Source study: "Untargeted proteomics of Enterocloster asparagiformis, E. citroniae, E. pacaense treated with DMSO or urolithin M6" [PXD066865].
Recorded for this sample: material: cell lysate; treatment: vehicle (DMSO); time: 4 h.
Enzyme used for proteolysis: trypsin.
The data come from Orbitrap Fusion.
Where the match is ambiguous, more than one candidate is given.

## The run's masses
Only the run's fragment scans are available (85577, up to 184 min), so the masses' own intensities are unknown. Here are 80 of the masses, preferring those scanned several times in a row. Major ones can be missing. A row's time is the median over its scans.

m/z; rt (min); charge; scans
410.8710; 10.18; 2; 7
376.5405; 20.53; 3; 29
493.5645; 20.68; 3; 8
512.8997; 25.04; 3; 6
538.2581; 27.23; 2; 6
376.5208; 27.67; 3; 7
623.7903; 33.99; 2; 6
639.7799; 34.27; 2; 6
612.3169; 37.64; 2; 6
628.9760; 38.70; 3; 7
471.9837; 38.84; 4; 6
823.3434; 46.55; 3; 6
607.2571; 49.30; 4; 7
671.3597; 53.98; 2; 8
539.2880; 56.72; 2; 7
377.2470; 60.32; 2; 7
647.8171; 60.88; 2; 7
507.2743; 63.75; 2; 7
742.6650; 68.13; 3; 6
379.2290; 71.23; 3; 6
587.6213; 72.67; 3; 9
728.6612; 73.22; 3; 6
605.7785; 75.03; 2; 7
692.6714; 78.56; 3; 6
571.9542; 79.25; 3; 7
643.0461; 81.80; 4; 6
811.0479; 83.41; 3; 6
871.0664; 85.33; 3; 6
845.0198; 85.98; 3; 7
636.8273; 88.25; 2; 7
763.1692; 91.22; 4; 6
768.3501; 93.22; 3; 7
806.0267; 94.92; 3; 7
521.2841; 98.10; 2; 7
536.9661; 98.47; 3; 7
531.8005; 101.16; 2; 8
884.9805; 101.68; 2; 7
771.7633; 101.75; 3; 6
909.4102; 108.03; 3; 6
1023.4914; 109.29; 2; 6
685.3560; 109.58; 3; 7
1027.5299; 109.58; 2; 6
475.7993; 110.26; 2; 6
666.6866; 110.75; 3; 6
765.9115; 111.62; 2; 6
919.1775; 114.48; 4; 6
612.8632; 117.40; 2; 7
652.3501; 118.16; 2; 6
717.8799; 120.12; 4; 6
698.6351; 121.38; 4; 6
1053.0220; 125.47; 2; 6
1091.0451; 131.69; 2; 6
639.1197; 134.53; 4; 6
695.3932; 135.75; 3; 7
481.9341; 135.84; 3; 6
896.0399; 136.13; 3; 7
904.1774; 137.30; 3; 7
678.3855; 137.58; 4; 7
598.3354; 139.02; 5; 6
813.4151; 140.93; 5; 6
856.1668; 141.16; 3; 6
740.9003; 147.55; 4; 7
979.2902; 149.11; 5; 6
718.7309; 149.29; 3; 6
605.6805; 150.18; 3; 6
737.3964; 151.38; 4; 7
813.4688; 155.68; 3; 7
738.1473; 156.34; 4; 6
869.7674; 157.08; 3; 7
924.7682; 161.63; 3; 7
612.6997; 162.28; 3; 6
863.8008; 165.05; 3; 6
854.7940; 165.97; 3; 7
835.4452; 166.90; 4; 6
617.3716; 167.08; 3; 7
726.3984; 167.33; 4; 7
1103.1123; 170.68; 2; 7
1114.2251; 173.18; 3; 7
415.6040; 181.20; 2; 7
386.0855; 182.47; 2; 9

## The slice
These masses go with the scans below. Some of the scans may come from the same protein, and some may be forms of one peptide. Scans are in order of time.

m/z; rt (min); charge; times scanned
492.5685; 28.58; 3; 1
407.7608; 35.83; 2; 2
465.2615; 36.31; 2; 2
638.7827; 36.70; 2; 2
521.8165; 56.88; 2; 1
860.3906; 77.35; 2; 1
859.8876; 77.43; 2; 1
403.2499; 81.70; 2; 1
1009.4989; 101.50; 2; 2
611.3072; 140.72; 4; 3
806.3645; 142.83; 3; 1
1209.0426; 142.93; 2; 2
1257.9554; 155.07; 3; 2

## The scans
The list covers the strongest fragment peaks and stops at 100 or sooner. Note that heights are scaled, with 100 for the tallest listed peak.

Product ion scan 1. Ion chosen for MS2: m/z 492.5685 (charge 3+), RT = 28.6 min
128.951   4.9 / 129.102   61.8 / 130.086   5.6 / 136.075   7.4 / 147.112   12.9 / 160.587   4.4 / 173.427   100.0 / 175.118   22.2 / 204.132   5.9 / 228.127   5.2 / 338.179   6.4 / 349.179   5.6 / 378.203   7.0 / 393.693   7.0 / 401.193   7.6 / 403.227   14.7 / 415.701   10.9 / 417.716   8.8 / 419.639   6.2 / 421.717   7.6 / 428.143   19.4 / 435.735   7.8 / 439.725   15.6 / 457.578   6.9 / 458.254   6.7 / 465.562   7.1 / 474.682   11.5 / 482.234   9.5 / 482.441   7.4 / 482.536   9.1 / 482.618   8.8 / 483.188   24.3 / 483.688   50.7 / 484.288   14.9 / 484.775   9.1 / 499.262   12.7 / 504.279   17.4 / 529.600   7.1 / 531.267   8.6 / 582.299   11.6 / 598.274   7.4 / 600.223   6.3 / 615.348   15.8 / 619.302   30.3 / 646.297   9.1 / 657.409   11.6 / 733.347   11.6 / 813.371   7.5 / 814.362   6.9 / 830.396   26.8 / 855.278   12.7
Explained peaks: {"y1 +R": 175.118, "y3 +ID": 403.227, "y4 +T": 504.279, "y5 +D": 619.302, "y6 +N": 733.347, "y7 +P": 830.396, "y7++": 415.701, "b5": 499.262, "b6 +M[Oxidation]": 646.297, "y7-NH3": 813.371, "b5-NH3": 482.234, "b6-CH4SO": 582.299}
Top hit: AKANNM[Oxidation]PNDTIDR
How sure: almost certain, 99%
Other candidates: none close
Source protein: Probable transcriptional regulatory protein CLOSTASPAR_02919 (CLOSTASPAR_02919, C0D0Y2, [Clostridium] asparagiforme)

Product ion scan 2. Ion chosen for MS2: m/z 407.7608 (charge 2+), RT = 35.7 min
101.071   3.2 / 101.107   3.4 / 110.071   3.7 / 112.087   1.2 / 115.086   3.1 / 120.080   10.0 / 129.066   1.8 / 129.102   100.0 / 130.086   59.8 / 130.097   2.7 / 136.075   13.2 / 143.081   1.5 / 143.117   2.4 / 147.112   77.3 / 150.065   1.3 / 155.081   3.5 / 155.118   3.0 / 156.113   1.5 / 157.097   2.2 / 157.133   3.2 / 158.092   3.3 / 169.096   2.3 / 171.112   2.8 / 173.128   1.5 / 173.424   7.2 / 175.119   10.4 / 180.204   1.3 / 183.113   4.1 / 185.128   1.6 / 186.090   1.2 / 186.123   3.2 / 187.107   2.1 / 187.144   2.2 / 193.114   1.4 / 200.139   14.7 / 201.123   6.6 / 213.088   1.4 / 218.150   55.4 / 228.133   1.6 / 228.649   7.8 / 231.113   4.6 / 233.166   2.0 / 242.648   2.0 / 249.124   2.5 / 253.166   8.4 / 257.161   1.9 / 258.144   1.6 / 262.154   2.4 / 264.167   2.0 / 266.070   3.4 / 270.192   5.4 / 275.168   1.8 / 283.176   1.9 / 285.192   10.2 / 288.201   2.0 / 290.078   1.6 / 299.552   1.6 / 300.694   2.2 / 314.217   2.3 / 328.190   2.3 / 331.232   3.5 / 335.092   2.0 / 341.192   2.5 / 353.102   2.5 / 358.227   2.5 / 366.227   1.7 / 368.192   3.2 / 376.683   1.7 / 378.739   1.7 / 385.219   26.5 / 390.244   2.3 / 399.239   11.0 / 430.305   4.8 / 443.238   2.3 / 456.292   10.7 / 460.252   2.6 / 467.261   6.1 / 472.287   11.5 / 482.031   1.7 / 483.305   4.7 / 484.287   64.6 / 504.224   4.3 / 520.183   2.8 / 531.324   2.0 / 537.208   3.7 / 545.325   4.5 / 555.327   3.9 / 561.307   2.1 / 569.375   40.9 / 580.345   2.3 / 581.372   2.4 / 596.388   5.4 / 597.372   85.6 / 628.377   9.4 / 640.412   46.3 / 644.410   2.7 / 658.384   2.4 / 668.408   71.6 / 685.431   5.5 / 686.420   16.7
Explained peaks: {"y1 +K": 147.112, "y2 +A": 218.150, "y3 +I": 331.232, "y4 +V": 430.305, "y5 +D": 545.325, "b2 +LR": 270.192, "b3 +D": 385.219, "b4 +V": 484.287, "b4++": 242.648, "b5 +I": 597.372, "b6 +A": 668.408, "y1-H2O": 129.102, "y1-NH3": 130.086, "y2-H2O": 200.139, "y2-NH3": 201.123, "b2-NH3": 253.166, "b3-NH3": 368.192, "b4-NH3": 467.261, "b5-NH3": 580.345, "a4": 456.292, "a5": 569.375, "a6": 640.412, "internal IA-CO": 157.133, "internal IA": 185.128, "K immonium": 101.107, "R-NH3 immonium": 112.087}
Top hit: LRDVIAK
How sure: almost certain, 98%
Other candidates: none close
Source protein: Probable transcriptional regulatory protein CLOSTASPAR_02919 (CLOSTASPAR_02919, C0D0Y2, [Clostridium] asparagiforme)

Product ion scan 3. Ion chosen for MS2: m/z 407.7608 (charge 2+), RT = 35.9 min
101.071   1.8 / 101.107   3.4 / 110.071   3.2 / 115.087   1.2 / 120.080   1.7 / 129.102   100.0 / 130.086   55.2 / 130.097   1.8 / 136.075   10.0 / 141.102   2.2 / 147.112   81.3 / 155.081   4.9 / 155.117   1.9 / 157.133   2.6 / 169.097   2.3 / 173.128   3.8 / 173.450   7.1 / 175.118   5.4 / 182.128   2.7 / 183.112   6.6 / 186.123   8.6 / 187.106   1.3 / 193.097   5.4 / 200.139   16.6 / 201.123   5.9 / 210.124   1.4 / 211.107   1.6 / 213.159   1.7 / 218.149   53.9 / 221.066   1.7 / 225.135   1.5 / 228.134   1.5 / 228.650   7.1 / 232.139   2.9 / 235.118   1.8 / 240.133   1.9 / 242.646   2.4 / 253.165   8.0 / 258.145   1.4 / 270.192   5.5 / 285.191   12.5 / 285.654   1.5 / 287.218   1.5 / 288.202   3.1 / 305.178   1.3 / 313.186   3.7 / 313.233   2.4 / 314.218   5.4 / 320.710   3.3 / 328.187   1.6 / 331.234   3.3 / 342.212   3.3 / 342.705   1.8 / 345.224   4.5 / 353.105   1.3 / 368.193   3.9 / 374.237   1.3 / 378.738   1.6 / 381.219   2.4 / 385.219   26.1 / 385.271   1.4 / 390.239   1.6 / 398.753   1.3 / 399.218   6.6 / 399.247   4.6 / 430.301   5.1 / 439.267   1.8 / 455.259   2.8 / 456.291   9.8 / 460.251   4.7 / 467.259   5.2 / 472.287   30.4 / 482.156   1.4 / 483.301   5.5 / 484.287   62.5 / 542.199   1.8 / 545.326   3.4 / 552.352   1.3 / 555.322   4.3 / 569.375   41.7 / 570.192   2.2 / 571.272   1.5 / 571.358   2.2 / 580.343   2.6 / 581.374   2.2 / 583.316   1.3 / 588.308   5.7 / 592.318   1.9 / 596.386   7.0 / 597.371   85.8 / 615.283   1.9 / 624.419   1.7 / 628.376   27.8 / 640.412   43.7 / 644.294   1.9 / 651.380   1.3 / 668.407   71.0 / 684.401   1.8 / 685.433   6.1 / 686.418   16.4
Same precursor as scan 2 and at about the same time. Shared peaks include scan 2's b4++, b5, b6, y1, y2, y3, y4 and y5.
Explained peaks: {"y1 +K": 147.112, "y2 +A": 218.149, "y3 +I": 331.234, "y4 +V": 430.301, "y5 +D": 545.326, "b2 +LR": 270.192, "b3 +D": 385.219, "b4 +V": 484.287, "b4++": 242.646, "b5 +I": 597.371, "b6 +A": 668.407, "y1-H2O": 129.102, "y1-NH3": 130.086, "y2-H2O": 200.139, "y2-NH3": 201.123, "y6-NH3": 684.401, "y6-H2O++": 342.212, "y6-NH3++": 342.705, "b2-NH3": 253.165, "b3-NH3": 368.193, "b4-NH3": 467.259, "b5-NH3": 580.343, "b6-NH3": 651.380, "a4": 456.291, "a5": 569.375, "a6": 640.412, "precursor-H2O++": 398.753, "precursor-NH3++": 399.247, "internal VI": 213.159, "internal DVI": 328.187, "K immonium": 101.107}
Top hit: LRDVIAK
How sure: almost certain, 99%
Other candidates: none close
Source protein: Probable transcriptional regulatory protein CLOSTASPAR_02919 (CLOSTASPAR_02919, C0D0Y2, [Clostridium] asparagiforme)

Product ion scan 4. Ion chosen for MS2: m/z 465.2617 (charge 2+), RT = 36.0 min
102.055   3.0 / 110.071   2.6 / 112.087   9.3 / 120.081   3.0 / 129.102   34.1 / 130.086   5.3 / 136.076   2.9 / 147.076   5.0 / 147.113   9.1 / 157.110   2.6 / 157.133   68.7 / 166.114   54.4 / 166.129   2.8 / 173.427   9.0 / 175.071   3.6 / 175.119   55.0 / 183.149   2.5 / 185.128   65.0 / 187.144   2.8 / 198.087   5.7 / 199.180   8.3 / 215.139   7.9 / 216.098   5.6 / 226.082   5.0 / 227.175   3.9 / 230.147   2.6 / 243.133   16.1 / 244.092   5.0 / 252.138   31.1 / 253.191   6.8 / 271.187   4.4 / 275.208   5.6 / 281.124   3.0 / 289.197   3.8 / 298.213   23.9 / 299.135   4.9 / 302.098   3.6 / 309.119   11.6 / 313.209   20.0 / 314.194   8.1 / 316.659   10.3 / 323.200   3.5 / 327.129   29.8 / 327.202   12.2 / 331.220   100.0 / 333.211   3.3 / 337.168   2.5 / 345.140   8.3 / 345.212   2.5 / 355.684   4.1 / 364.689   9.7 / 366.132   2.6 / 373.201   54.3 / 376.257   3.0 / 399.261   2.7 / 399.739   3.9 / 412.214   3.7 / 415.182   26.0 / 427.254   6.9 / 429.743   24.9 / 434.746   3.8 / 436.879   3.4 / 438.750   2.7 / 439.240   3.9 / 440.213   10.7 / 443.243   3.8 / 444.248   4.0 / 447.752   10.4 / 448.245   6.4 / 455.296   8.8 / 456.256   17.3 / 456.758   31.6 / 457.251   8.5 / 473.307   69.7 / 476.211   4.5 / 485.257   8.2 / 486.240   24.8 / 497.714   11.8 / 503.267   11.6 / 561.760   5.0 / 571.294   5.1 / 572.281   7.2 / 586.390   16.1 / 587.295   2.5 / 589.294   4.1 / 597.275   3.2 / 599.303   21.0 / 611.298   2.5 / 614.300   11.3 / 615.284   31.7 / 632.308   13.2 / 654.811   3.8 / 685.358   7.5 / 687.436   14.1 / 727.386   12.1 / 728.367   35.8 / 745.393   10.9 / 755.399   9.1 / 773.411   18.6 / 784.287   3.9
Explained peaks: {"y1 +R": 175.119, "y2 +R": 331.220, "y4 +GD": 503.267, "y4++": 252.138, "y5 +E": 632.308, "y5++": 316.659, "y6 +L": 745.393, "y6++": 373.201, "y7++ +L": 429.743, "b2 +AL": 185.128, "b3 +L": 298.213, "b4 +E": 427.254, "b6 +GD": 599.303, "b7 +R": 755.399, "y2-H2O": 313.209, "y2-NH3": 314.194, "y4-H2O": 485.257, "y4-NH3": 486.240, "y4-H2O++": 243.133, "y5-H2O": 614.300, "y5-NH3": 615.284, "y6-H2O": 727.386, "y6-NH3": 728.367, "y6-NH3++": 364.689, "a2": 157.133, "a4": 399.261, "precursor-H2O++": 456.256, "internal LL-CO": 199.180, "internal LL": 227.175, "internal EGD": 302.098, "internal LEGD": 415.182, "E immonium": 102.055, "R-NH3 immonium": 112.087}
Top hit: ALLEGDRR
How sure: almost certain, 99%
Other candidates: none close
Source protein: DNA-directed RNA polymerase (CLOSTASPAR_05514, C0D8B6, [Clostridium] asparagiforme)

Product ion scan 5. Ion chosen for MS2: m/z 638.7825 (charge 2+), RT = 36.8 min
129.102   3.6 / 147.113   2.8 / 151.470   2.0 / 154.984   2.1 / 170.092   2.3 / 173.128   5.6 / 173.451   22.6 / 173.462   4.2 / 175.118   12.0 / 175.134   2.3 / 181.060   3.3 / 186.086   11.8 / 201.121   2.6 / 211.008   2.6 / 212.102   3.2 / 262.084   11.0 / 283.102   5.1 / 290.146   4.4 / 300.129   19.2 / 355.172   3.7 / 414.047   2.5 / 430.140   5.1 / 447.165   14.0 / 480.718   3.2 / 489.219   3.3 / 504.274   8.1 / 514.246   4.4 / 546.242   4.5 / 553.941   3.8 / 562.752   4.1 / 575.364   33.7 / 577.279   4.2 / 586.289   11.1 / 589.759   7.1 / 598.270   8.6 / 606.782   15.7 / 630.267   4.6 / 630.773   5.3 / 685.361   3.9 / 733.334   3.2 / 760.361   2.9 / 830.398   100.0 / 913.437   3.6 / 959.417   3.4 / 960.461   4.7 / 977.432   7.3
Against scan 1, this peptide measures about 199.13 Da lighter. Recurring here: that scan's y1, y4 and y7. Shifted by that mass: scan 1's b5 to 300.129 (b3 here), b6 to 447.165 (b4 here).
Explained peaks: {"y1 +R": 175.118, "y2 +D": 290.146, "y4 +TI": 504.274, "y7 +PND": 830.398, "y8 +M[Oxidation]": 977.432, "y8++": 489.219, "y9++ +N": 546.242, "b2 +AN": 186.086, "b3 +N": 300.129, "b4 +M[Oxidation]": 447.165, "y8-CH4SO": 913.437, "y8-H2O": 959.417, "y9-CH4SO++": 514.246, "b3-NH3": 283.102, "b4-NH3": 430.140, "precursor-CH4SO++": 606.782, "precursor-NH3++": 630.267, "internal PN": 212.102, "internal NM[Oxidation]": 262.084, "precursor-NH3++ isotope": 630.773}
Top hit: ANNM[Oxidation]PNDTIDR
How sure: almost certain, 99%
Other candidates: none close
Source protein: Probable transcriptional regulatory protein CLOSTASPAR_02919 (CLOSTASPAR_02919, C0D0Y2, [Clostridium] asparagiforme)

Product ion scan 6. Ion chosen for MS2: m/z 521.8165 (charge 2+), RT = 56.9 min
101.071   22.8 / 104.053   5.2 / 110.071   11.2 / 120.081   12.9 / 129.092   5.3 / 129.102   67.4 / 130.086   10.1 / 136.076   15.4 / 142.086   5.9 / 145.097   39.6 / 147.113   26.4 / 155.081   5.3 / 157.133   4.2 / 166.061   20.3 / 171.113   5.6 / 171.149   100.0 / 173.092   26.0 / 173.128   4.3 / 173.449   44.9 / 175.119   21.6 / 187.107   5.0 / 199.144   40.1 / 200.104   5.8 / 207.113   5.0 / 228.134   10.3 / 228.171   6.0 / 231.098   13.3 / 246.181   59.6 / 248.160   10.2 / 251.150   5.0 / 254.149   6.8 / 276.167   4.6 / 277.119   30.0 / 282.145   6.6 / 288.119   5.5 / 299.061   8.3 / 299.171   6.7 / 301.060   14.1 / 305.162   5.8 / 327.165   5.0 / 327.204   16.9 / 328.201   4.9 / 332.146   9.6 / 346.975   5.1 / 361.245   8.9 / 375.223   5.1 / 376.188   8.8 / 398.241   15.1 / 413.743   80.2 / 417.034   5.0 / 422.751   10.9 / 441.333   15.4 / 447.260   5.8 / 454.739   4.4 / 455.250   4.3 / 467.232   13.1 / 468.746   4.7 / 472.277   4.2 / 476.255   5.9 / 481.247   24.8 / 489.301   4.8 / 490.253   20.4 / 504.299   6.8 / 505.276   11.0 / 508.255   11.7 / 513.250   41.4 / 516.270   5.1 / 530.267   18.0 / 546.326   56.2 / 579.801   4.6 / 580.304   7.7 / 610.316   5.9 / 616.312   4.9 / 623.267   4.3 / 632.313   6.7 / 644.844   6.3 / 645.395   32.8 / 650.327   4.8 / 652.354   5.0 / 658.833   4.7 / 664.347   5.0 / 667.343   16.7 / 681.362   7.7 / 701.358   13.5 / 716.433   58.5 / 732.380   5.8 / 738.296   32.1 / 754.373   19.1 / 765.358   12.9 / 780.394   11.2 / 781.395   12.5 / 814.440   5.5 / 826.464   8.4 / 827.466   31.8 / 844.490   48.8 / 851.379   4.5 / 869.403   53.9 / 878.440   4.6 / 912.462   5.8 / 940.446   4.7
Explained peaks: {"y1 +K": 147.113, "y2 +T": 248.160, "y3 +L": 361.245, "y4 +Q": 489.301, "y5 +G": 546.326, "y6 +V": 645.395, "y7 +A": 716.433, "y8 +Q": 844.490, "y8++": 422.751, "y9++ +V": 472.277, "b2 +VV": 199.144, "b3 +Q": 327.204, "b4 +A": 398.241, "y1-H2O": 129.102, "y1-NH3": 130.086, "y8-NH3": 827.466, "y8-H2O++": 413.743, "a2": 171.149, "internal AVG": 228.134, "internal VQA": 299.171, "Q immonium": 101.071}
Top hit: VVQAVGQLTK
How sure: almost certain, 99%
Other candidates: none close
Source protein: HD domain protein (CLOSTASPAR_02835, C0D0P8, [Clostridium] asparagiforme)

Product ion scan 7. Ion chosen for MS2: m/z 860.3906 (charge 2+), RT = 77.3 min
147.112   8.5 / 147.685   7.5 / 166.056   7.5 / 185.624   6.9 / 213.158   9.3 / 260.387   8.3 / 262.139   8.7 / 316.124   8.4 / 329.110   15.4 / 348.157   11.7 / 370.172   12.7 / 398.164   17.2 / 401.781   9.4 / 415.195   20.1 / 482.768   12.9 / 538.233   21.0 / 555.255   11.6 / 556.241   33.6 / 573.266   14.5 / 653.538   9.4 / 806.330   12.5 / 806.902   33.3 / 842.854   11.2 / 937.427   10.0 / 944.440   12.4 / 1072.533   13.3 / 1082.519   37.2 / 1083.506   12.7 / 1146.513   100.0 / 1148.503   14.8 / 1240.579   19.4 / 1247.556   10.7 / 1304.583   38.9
Explained peaks: {"y1 +K": 147.112, "y2 +D": 262.139, "y4 +M[Oxidation]F": 556.241, "y6 +SY": 806.330, "y10": 1146.513, "y11 +T": 1247.556, "y12 +G": 1304.583, "b4": 316.124, "b5 +V": 415.195, "b7 +GT": 573.266, "y4-H2O": 538.233, "y12-CH4SO": 1240.579, "b5-NH3": 398.164, "b7-H2O": 555.255}
Top hit: GSGNVGTPGSVSYM[Oxidation]FDK as its M+1 isotope
How sure: almost certain, 99%
Other candidates: none close
Source protein: Probable transcriptional regulatory protein CLOSTASPAR_02919 (CLOSTASPAR_02919, C0D0Y2, [Clostridium] asparagiforme)

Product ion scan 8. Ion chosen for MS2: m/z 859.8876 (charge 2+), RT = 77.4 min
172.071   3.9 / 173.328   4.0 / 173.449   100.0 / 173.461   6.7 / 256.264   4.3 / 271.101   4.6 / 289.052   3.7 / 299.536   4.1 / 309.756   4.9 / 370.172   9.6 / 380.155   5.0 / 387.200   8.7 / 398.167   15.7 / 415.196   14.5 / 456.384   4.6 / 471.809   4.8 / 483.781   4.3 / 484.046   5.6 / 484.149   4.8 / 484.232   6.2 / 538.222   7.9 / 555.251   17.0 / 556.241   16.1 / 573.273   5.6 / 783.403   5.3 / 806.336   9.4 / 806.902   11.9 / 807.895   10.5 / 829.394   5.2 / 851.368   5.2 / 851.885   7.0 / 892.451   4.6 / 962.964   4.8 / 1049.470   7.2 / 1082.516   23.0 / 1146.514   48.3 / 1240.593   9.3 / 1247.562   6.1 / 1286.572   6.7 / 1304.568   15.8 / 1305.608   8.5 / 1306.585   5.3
Explained peaks: {"y4": 556.241, "y6 +SY": 806.336, "y9 +GSV": 1049.470, "y10 +P": 1146.514, "y11 +T": 1247.562, "y12 +G": 1304.568, "b5": 415.196, "b7 +GT": 573.273, "y10-CH4SO": 1082.516, "y12-CH4SO": 1240.593, "y12-H2O": 1286.572, "b5-NH3": 398.167, "b7-H2O": 555.251, "a5": 387.200, "precursor-NH3++": 851.368}
Top hit: GSGNVGTPGSVSYM[Oxidation]FDK
How sure: highly likely, 90%
Other candidates: none close
Source protein: Probable transcriptional regulatory protein CLOSTASPAR_02919 (CLOSTASPAR_02919, C0D0Y2, [Clostridium] asparagiforme)

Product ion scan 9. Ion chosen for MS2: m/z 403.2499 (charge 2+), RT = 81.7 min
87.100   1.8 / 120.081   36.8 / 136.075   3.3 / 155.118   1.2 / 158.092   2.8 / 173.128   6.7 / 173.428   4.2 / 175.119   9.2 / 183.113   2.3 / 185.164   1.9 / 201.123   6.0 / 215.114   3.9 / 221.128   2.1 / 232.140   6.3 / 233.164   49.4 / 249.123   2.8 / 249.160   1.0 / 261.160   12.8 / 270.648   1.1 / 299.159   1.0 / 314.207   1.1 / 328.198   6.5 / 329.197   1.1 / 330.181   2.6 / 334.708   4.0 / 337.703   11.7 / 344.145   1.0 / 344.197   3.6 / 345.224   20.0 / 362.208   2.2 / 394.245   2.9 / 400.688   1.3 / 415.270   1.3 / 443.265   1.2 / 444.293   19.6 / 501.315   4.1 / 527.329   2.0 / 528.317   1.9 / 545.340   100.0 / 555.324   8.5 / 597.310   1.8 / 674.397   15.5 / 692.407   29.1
Explained peaks: {"y1 +R": 175.119, "y2 +G": 232.140, "y3 +I": 345.224, "y4 +V": 444.293, "y5 +T": 545.340, "y6 +F": 692.407, "b2 +IF": 261.160, "b3 +T": 362.208, "y1-NH3": 158.092, "y2-NH3": 215.114, "y3-NH3": 328.198, "y5-H2O": 527.329, "y5-NH3": 528.317, "y6-H2O": 674.397, "y6-H2O++": 337.703, "b3-H2O": 344.197, "b4-H2O": 443.265, "a2": 233.164, "precursor-H2O++": 394.245, "internal TV-CO": 173.128, "internal TV-H2O": 183.113, "internal TV": 201.123, "internal FT-CO": 221.128, "internal FT": 249.123, "internal TVI": 314.207, "F immonium": 120.081}
Top hit: IFTVIGR
How sure: almost certain, 99%
Other candidates: none close
Source protein: Probable transcriptional regulatory protein CLOSTASPAR_02919 (CLOSTASPAR_02919, C0D0Y2, [Clostridium] asparagiforme)

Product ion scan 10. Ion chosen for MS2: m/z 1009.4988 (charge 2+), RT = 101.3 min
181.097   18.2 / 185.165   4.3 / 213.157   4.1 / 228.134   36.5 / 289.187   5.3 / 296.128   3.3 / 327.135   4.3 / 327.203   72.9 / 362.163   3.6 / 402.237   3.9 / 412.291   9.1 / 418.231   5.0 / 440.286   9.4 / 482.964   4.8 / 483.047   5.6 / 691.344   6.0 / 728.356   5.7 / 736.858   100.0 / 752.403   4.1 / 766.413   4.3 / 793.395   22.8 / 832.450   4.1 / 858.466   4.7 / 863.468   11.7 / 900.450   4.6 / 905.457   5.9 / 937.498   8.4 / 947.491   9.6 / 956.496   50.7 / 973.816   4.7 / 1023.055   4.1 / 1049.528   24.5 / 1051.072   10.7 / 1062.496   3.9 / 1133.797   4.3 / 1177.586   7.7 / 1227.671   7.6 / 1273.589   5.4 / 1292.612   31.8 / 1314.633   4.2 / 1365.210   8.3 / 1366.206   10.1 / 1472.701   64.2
Explained peaks: -
Top hit: no peptide assigned

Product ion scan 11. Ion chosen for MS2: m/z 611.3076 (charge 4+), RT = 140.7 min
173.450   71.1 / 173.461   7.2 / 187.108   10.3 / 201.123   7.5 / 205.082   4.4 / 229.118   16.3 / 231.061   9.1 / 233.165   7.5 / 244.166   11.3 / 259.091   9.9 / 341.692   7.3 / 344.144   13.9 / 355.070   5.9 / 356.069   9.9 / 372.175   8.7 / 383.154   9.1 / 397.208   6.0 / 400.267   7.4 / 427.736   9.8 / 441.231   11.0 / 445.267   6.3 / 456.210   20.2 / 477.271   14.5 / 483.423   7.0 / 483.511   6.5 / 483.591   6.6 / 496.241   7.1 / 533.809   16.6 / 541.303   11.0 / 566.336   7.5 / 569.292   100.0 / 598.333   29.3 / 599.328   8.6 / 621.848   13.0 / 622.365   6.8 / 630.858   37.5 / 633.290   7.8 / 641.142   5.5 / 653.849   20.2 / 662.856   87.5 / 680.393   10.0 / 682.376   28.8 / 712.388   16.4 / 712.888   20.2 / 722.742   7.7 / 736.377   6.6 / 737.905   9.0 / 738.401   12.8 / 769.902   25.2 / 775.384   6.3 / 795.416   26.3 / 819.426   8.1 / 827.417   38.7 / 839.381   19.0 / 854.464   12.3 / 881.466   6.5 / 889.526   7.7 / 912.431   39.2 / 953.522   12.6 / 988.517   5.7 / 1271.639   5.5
Explained peaks: -
Top hit: unidentified

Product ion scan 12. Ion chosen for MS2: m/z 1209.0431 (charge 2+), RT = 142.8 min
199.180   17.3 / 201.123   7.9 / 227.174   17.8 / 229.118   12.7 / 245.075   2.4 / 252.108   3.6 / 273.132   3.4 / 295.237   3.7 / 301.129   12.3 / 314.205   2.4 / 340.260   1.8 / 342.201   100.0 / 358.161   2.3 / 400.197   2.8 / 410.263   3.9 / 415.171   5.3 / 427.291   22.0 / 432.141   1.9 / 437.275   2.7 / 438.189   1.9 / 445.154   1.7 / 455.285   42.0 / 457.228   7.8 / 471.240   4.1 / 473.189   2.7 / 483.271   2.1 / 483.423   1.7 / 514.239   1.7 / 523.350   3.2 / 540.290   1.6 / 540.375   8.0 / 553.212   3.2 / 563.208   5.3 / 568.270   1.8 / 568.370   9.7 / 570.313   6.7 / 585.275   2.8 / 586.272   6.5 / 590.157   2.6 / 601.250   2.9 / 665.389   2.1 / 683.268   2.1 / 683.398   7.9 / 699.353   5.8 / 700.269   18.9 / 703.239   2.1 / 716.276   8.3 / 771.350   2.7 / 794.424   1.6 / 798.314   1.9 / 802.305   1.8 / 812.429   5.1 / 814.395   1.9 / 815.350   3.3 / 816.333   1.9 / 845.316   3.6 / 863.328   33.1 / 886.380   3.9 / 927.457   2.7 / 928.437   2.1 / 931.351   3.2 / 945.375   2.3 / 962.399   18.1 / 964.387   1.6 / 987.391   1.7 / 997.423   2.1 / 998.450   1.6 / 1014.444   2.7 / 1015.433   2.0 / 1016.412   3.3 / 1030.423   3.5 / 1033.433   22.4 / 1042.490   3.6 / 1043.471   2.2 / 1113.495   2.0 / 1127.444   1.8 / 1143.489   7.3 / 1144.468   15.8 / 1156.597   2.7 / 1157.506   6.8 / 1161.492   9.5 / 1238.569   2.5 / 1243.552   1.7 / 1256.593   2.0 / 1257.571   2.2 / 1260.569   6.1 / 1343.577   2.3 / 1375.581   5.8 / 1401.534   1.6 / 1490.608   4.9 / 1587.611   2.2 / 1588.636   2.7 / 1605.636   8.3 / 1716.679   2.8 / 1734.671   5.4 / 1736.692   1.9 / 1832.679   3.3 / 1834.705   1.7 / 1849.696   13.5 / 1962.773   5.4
Explained peaks: {"y4": 563.208, "y5 +H": 700.269, "y6 +Y": 863.328, "y7 +V": 962.399, "y8 +A": 1033.433, "y9 +Q": 1161.492, "y10 +V": 1260.569, "y11 +D": 1375.581, "y12 +D": 1490.608, "y13 +D": 1605.636, "y14 +E": 1734.671, "y15 +D": 1849.696, "y16 +L": 1962.773, "b2 +IL": 227.174, "b3 +D": 342.201, "b4 +L": 455.285, "b5 +L": 568.370, "b6 +D": 683.398, "b7 +E": 812.429, "b8 +D": 927.457, "b9 +D": 1042.490, "b10 +D": 1157.506, "b11 +V": 1256.593, "y2-H2O": 245.075, "y6-H2O": 845.316, "y7-NH3": 945.375, "y8-H2O": 1015.433, "y8-NH3": 1016.412, "y9-H2O": 1143.489, "y9-NH3": 1144.468, "y10-NH3": 1243.552, "y13-H2O": 1587.611, "y13-NH3": 1588.636, "y14-H2O": 1716.679, "y15-NH3": 1832.679, "b4-H2O": 437.275, "b6-H2O": 665.389, "b7-H2O": 794.424, "b11-H2O": 1238.569, "a2": 199.180, "a3": 314.205, "a4": 427.291, "a5": 540.375, "internal LD-CO": 201.123, "internal LD": 229.118, "internal HN": 252.108, "internal YH-CO": 273.132, "internal YH": 301.129, "internal LDE": 358.161, "internal VYH": 400.197, "internal YHN": 415.171, "internal HNW": 438.189, "internal DDDV": 445.154, "internal DLLD": 457.228, "internal LLDE": 471.240, "internal LDED": 473.189, "internal VYHN": 514.239, "internal HNWD": 553.212, "internal YHNW": 601.250}
Top hit: ILDLLDEDDDVQAVYHNWDE
How sure: almost certain, 99%
Other candidates: none close
Source protein: Probable transcriptional regulatory protein CLOSTASPAR_02919 (CLOSTASPAR_02919, C0D0Y2, [Clostridium] asparagiforme)

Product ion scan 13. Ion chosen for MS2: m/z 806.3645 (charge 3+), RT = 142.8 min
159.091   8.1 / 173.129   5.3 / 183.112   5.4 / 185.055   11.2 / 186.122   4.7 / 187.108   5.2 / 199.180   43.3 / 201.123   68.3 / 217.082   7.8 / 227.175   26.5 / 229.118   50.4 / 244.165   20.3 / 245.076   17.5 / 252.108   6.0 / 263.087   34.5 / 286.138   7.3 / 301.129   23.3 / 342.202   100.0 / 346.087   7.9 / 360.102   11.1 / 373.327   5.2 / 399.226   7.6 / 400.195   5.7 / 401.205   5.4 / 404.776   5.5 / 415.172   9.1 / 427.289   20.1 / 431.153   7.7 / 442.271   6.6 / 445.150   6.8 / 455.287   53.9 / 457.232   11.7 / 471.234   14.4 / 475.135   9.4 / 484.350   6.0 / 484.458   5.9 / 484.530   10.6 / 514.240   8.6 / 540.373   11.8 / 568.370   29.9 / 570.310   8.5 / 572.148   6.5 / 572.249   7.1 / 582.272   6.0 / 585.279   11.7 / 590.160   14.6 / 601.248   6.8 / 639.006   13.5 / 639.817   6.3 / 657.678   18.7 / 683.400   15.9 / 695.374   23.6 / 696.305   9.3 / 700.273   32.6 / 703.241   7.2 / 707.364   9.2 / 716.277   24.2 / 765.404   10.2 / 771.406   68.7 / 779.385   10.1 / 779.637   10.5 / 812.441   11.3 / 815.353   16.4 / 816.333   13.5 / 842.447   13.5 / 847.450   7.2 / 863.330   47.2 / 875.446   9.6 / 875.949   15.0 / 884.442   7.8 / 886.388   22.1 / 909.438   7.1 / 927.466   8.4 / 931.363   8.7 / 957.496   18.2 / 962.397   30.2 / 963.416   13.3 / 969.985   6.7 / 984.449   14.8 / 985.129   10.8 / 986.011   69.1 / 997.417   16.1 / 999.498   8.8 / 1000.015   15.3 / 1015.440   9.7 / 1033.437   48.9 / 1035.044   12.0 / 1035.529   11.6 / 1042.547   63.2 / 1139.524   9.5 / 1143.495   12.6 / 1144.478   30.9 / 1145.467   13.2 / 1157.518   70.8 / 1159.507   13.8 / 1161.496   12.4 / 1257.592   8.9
Same neutral mass as scan 12, in a different charge state and at about the same time. The peaks in common include that scan's b7, b8, b10, y5, y6, y7, y8 and y9.
Explained peaks: {"y2 +DE": 263.087, "y5 +HNW": 700.273, "y6 +Y": 863.330, "y7 +V": 962.397, "y8 +A": 1033.437, "y9 +Q": 1161.496, "b2 +IL": 227.175, "b3 +D": 342.202, "b4 +L": 455.287, "b5 +L": 568.370, "b6 +D": 683.400, "b7 +E": 812.441, "b8 +D": 927.466, "b10 +DD": 1157.518, "y2-H2O": 245.076, "y3-H2O": 431.153, "y9-H2O": 1143.495, "y9-NH3": 1144.478, "y9-H2O++": 572.249, "a2": 199.180, "a4": 427.289, "a5": 540.373, "internal DDD": 346.087, "internal DED": 360.102, "internal VYH": 400.195, "internal YHN": 415.172, "internal DLLD": 457.232, "internal AVYH": 471.234, "internal VYHN": 514.240, "internal YHNW": 601.248, "W immonium": 159.091}
Top hit: ILDLLDEDDDVQAVYHNWDE
How sure: almost certain, 99%
Other candidates: none close
Source protein: Probable transcriptional regulatory protein CLOSTASPAR_02919 (CLOSTASPAR_02919, C0D0Y2, [Clostridium] asparagiforme)

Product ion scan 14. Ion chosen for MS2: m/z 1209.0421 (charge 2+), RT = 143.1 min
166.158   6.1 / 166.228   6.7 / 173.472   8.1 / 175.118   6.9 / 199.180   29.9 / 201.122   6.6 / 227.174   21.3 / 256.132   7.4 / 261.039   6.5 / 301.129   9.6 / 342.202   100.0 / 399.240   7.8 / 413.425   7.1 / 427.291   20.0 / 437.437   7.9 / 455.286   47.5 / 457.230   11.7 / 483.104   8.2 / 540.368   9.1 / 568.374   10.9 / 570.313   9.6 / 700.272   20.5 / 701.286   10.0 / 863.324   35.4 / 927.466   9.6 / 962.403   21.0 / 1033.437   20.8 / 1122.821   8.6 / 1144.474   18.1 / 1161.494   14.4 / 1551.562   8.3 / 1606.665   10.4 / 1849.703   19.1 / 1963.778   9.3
The same precursor as scan 12 and at about the same time. Shared peaks include that scan's b5, b8, y5, y6, y7, y8, y9 and y15.
Explained peaks: {"y5": 700.272, "y6 +Y": 863.324, "y7 +V": 962.403, "y8 +A": 1033.437, "y9 +Q": 1161.494, "y15": 1849.703, "b2 +IL": 227.174, "b3 +D": 342.202, "b4 +L": 455.286, "b5 +L": 568.374, "b8 +DED": 927.466, "y9-NH3": 1144.474, "a2": 199.180, "a4": 427.291, "internal YH": 301.129, "internal DLLD": 457.230}
Top hit: ILDLLDEDDDVQAVYHNWDE
How sure: almost certain, 99%
Other candidates: none close
Source protein: Probable transcriptional regulatory protein CLOSTASPAR_02919 (CLOSTASPAR_02919, C0D0Y2, [Clostridium] asparagiforme)

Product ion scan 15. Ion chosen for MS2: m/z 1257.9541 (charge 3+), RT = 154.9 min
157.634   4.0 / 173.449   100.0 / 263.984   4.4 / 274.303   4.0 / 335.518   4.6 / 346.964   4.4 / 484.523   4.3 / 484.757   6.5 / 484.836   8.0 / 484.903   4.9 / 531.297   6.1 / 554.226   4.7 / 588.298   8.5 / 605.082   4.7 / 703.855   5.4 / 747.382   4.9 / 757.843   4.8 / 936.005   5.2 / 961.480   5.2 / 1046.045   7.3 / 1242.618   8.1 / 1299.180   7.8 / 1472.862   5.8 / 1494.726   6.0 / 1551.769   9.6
Explained peaks: -
Top hit: unassigned

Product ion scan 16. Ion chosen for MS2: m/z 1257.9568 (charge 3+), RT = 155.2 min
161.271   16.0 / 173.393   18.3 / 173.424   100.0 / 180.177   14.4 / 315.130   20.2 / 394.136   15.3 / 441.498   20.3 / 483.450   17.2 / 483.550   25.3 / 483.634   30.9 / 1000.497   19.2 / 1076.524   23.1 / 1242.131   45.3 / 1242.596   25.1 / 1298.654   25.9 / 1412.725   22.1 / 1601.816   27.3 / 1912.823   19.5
Explained peaks: {"y9": 1076.524, "y23++": 1242.131, "y24++ +L": 1298.654, "y26++ +EV": 1412.725, "b4": 315.130}
Top hit: AAGDANAVNYEVLTYEGYGPSGVAIIVDTLTDNKNR as its M+1 isotope
How sure: about even, 60%
Other candidates: none of these (about even, 40%)
Source protein: Probable transcriptional regulatory protein CLOSTASPAR_02919 (CLOSTASPAR_02919, C0D0Y2, [Clostridium] asparagiforme), if the peptide is right

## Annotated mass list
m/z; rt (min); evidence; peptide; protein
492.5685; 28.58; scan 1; AKANNM[Oxidation]PNDTIDR; Probable transcriptional regulatory protein CLOSTASPAR_02919 (C0D0Y2)
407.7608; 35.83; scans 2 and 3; LRDVIAK; Probable transcriptional regulatory protein CLOSTASPAR_02919 (C0D0Y2)
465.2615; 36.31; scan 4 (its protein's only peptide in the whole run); ALLEGDRR; DNA-directed RNA polymerase (C0D8B6) (rests on one peptide)
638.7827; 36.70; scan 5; ANNM[Oxidation]PNDTIDR; Probable transcriptional regulatory protein CLOSTASPAR_02919 (C0D0Y2)
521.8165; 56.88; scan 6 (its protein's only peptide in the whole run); VVQAVGQLTK; HD domain protein (C0D0P8) (rests on one peptide)
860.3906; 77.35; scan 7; GSGNVGTPGSVSYM[Oxidation]FDK as its M+1 isotope; Probable transcriptional regulatory protein CLOSTASPAR_02919 (C0D0Y2)
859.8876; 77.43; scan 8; GSGNVGTPGSVSYM[Oxidation]FDK; Probable transcriptional regulatory protein CLOSTASPAR_02919 (C0D0Y2)
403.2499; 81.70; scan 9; IFTVIGR; Probable transcriptional regulatory protein CLOSTASPAR_02919 (C0D0Y2)
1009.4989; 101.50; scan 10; unlabelled; -
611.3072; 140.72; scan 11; unlabelled; -
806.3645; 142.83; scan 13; ILDLLDEDDDVQAVYHNWDE; Probable transcriptional regulatory protein CLOSTASPAR_02919 (C0D0Y2)
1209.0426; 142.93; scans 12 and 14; ILDLLDEDDDVQAVYHNWDE; Probable transcriptional regulatory protein CLOSTASPAR_02919 (C0D0Y2)
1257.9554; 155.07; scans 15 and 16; AAGDANAVNYEVLTYEGYGPSGVAIIVDTLTDNKNR as its M+1 isotope (uncertain); Probable transcriptional regulatory protein CLOSTASPAR_02919 (C0D0Y2), if the peptide is right

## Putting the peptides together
- Scans 1, 2, 3, 5, 7, 8, 9, 12, 13 and 14: 6 peptides of Probable transcriptional regulatory protein CLOSTASPAR_02919 (CLOSTASPAR_02919, C0D0Y2, [Clostridium] asparagiforme). These scans cover residues 24-30, 49-68, 120-136 and 223-242 of its 242 residues. Scan 16 may belong here too.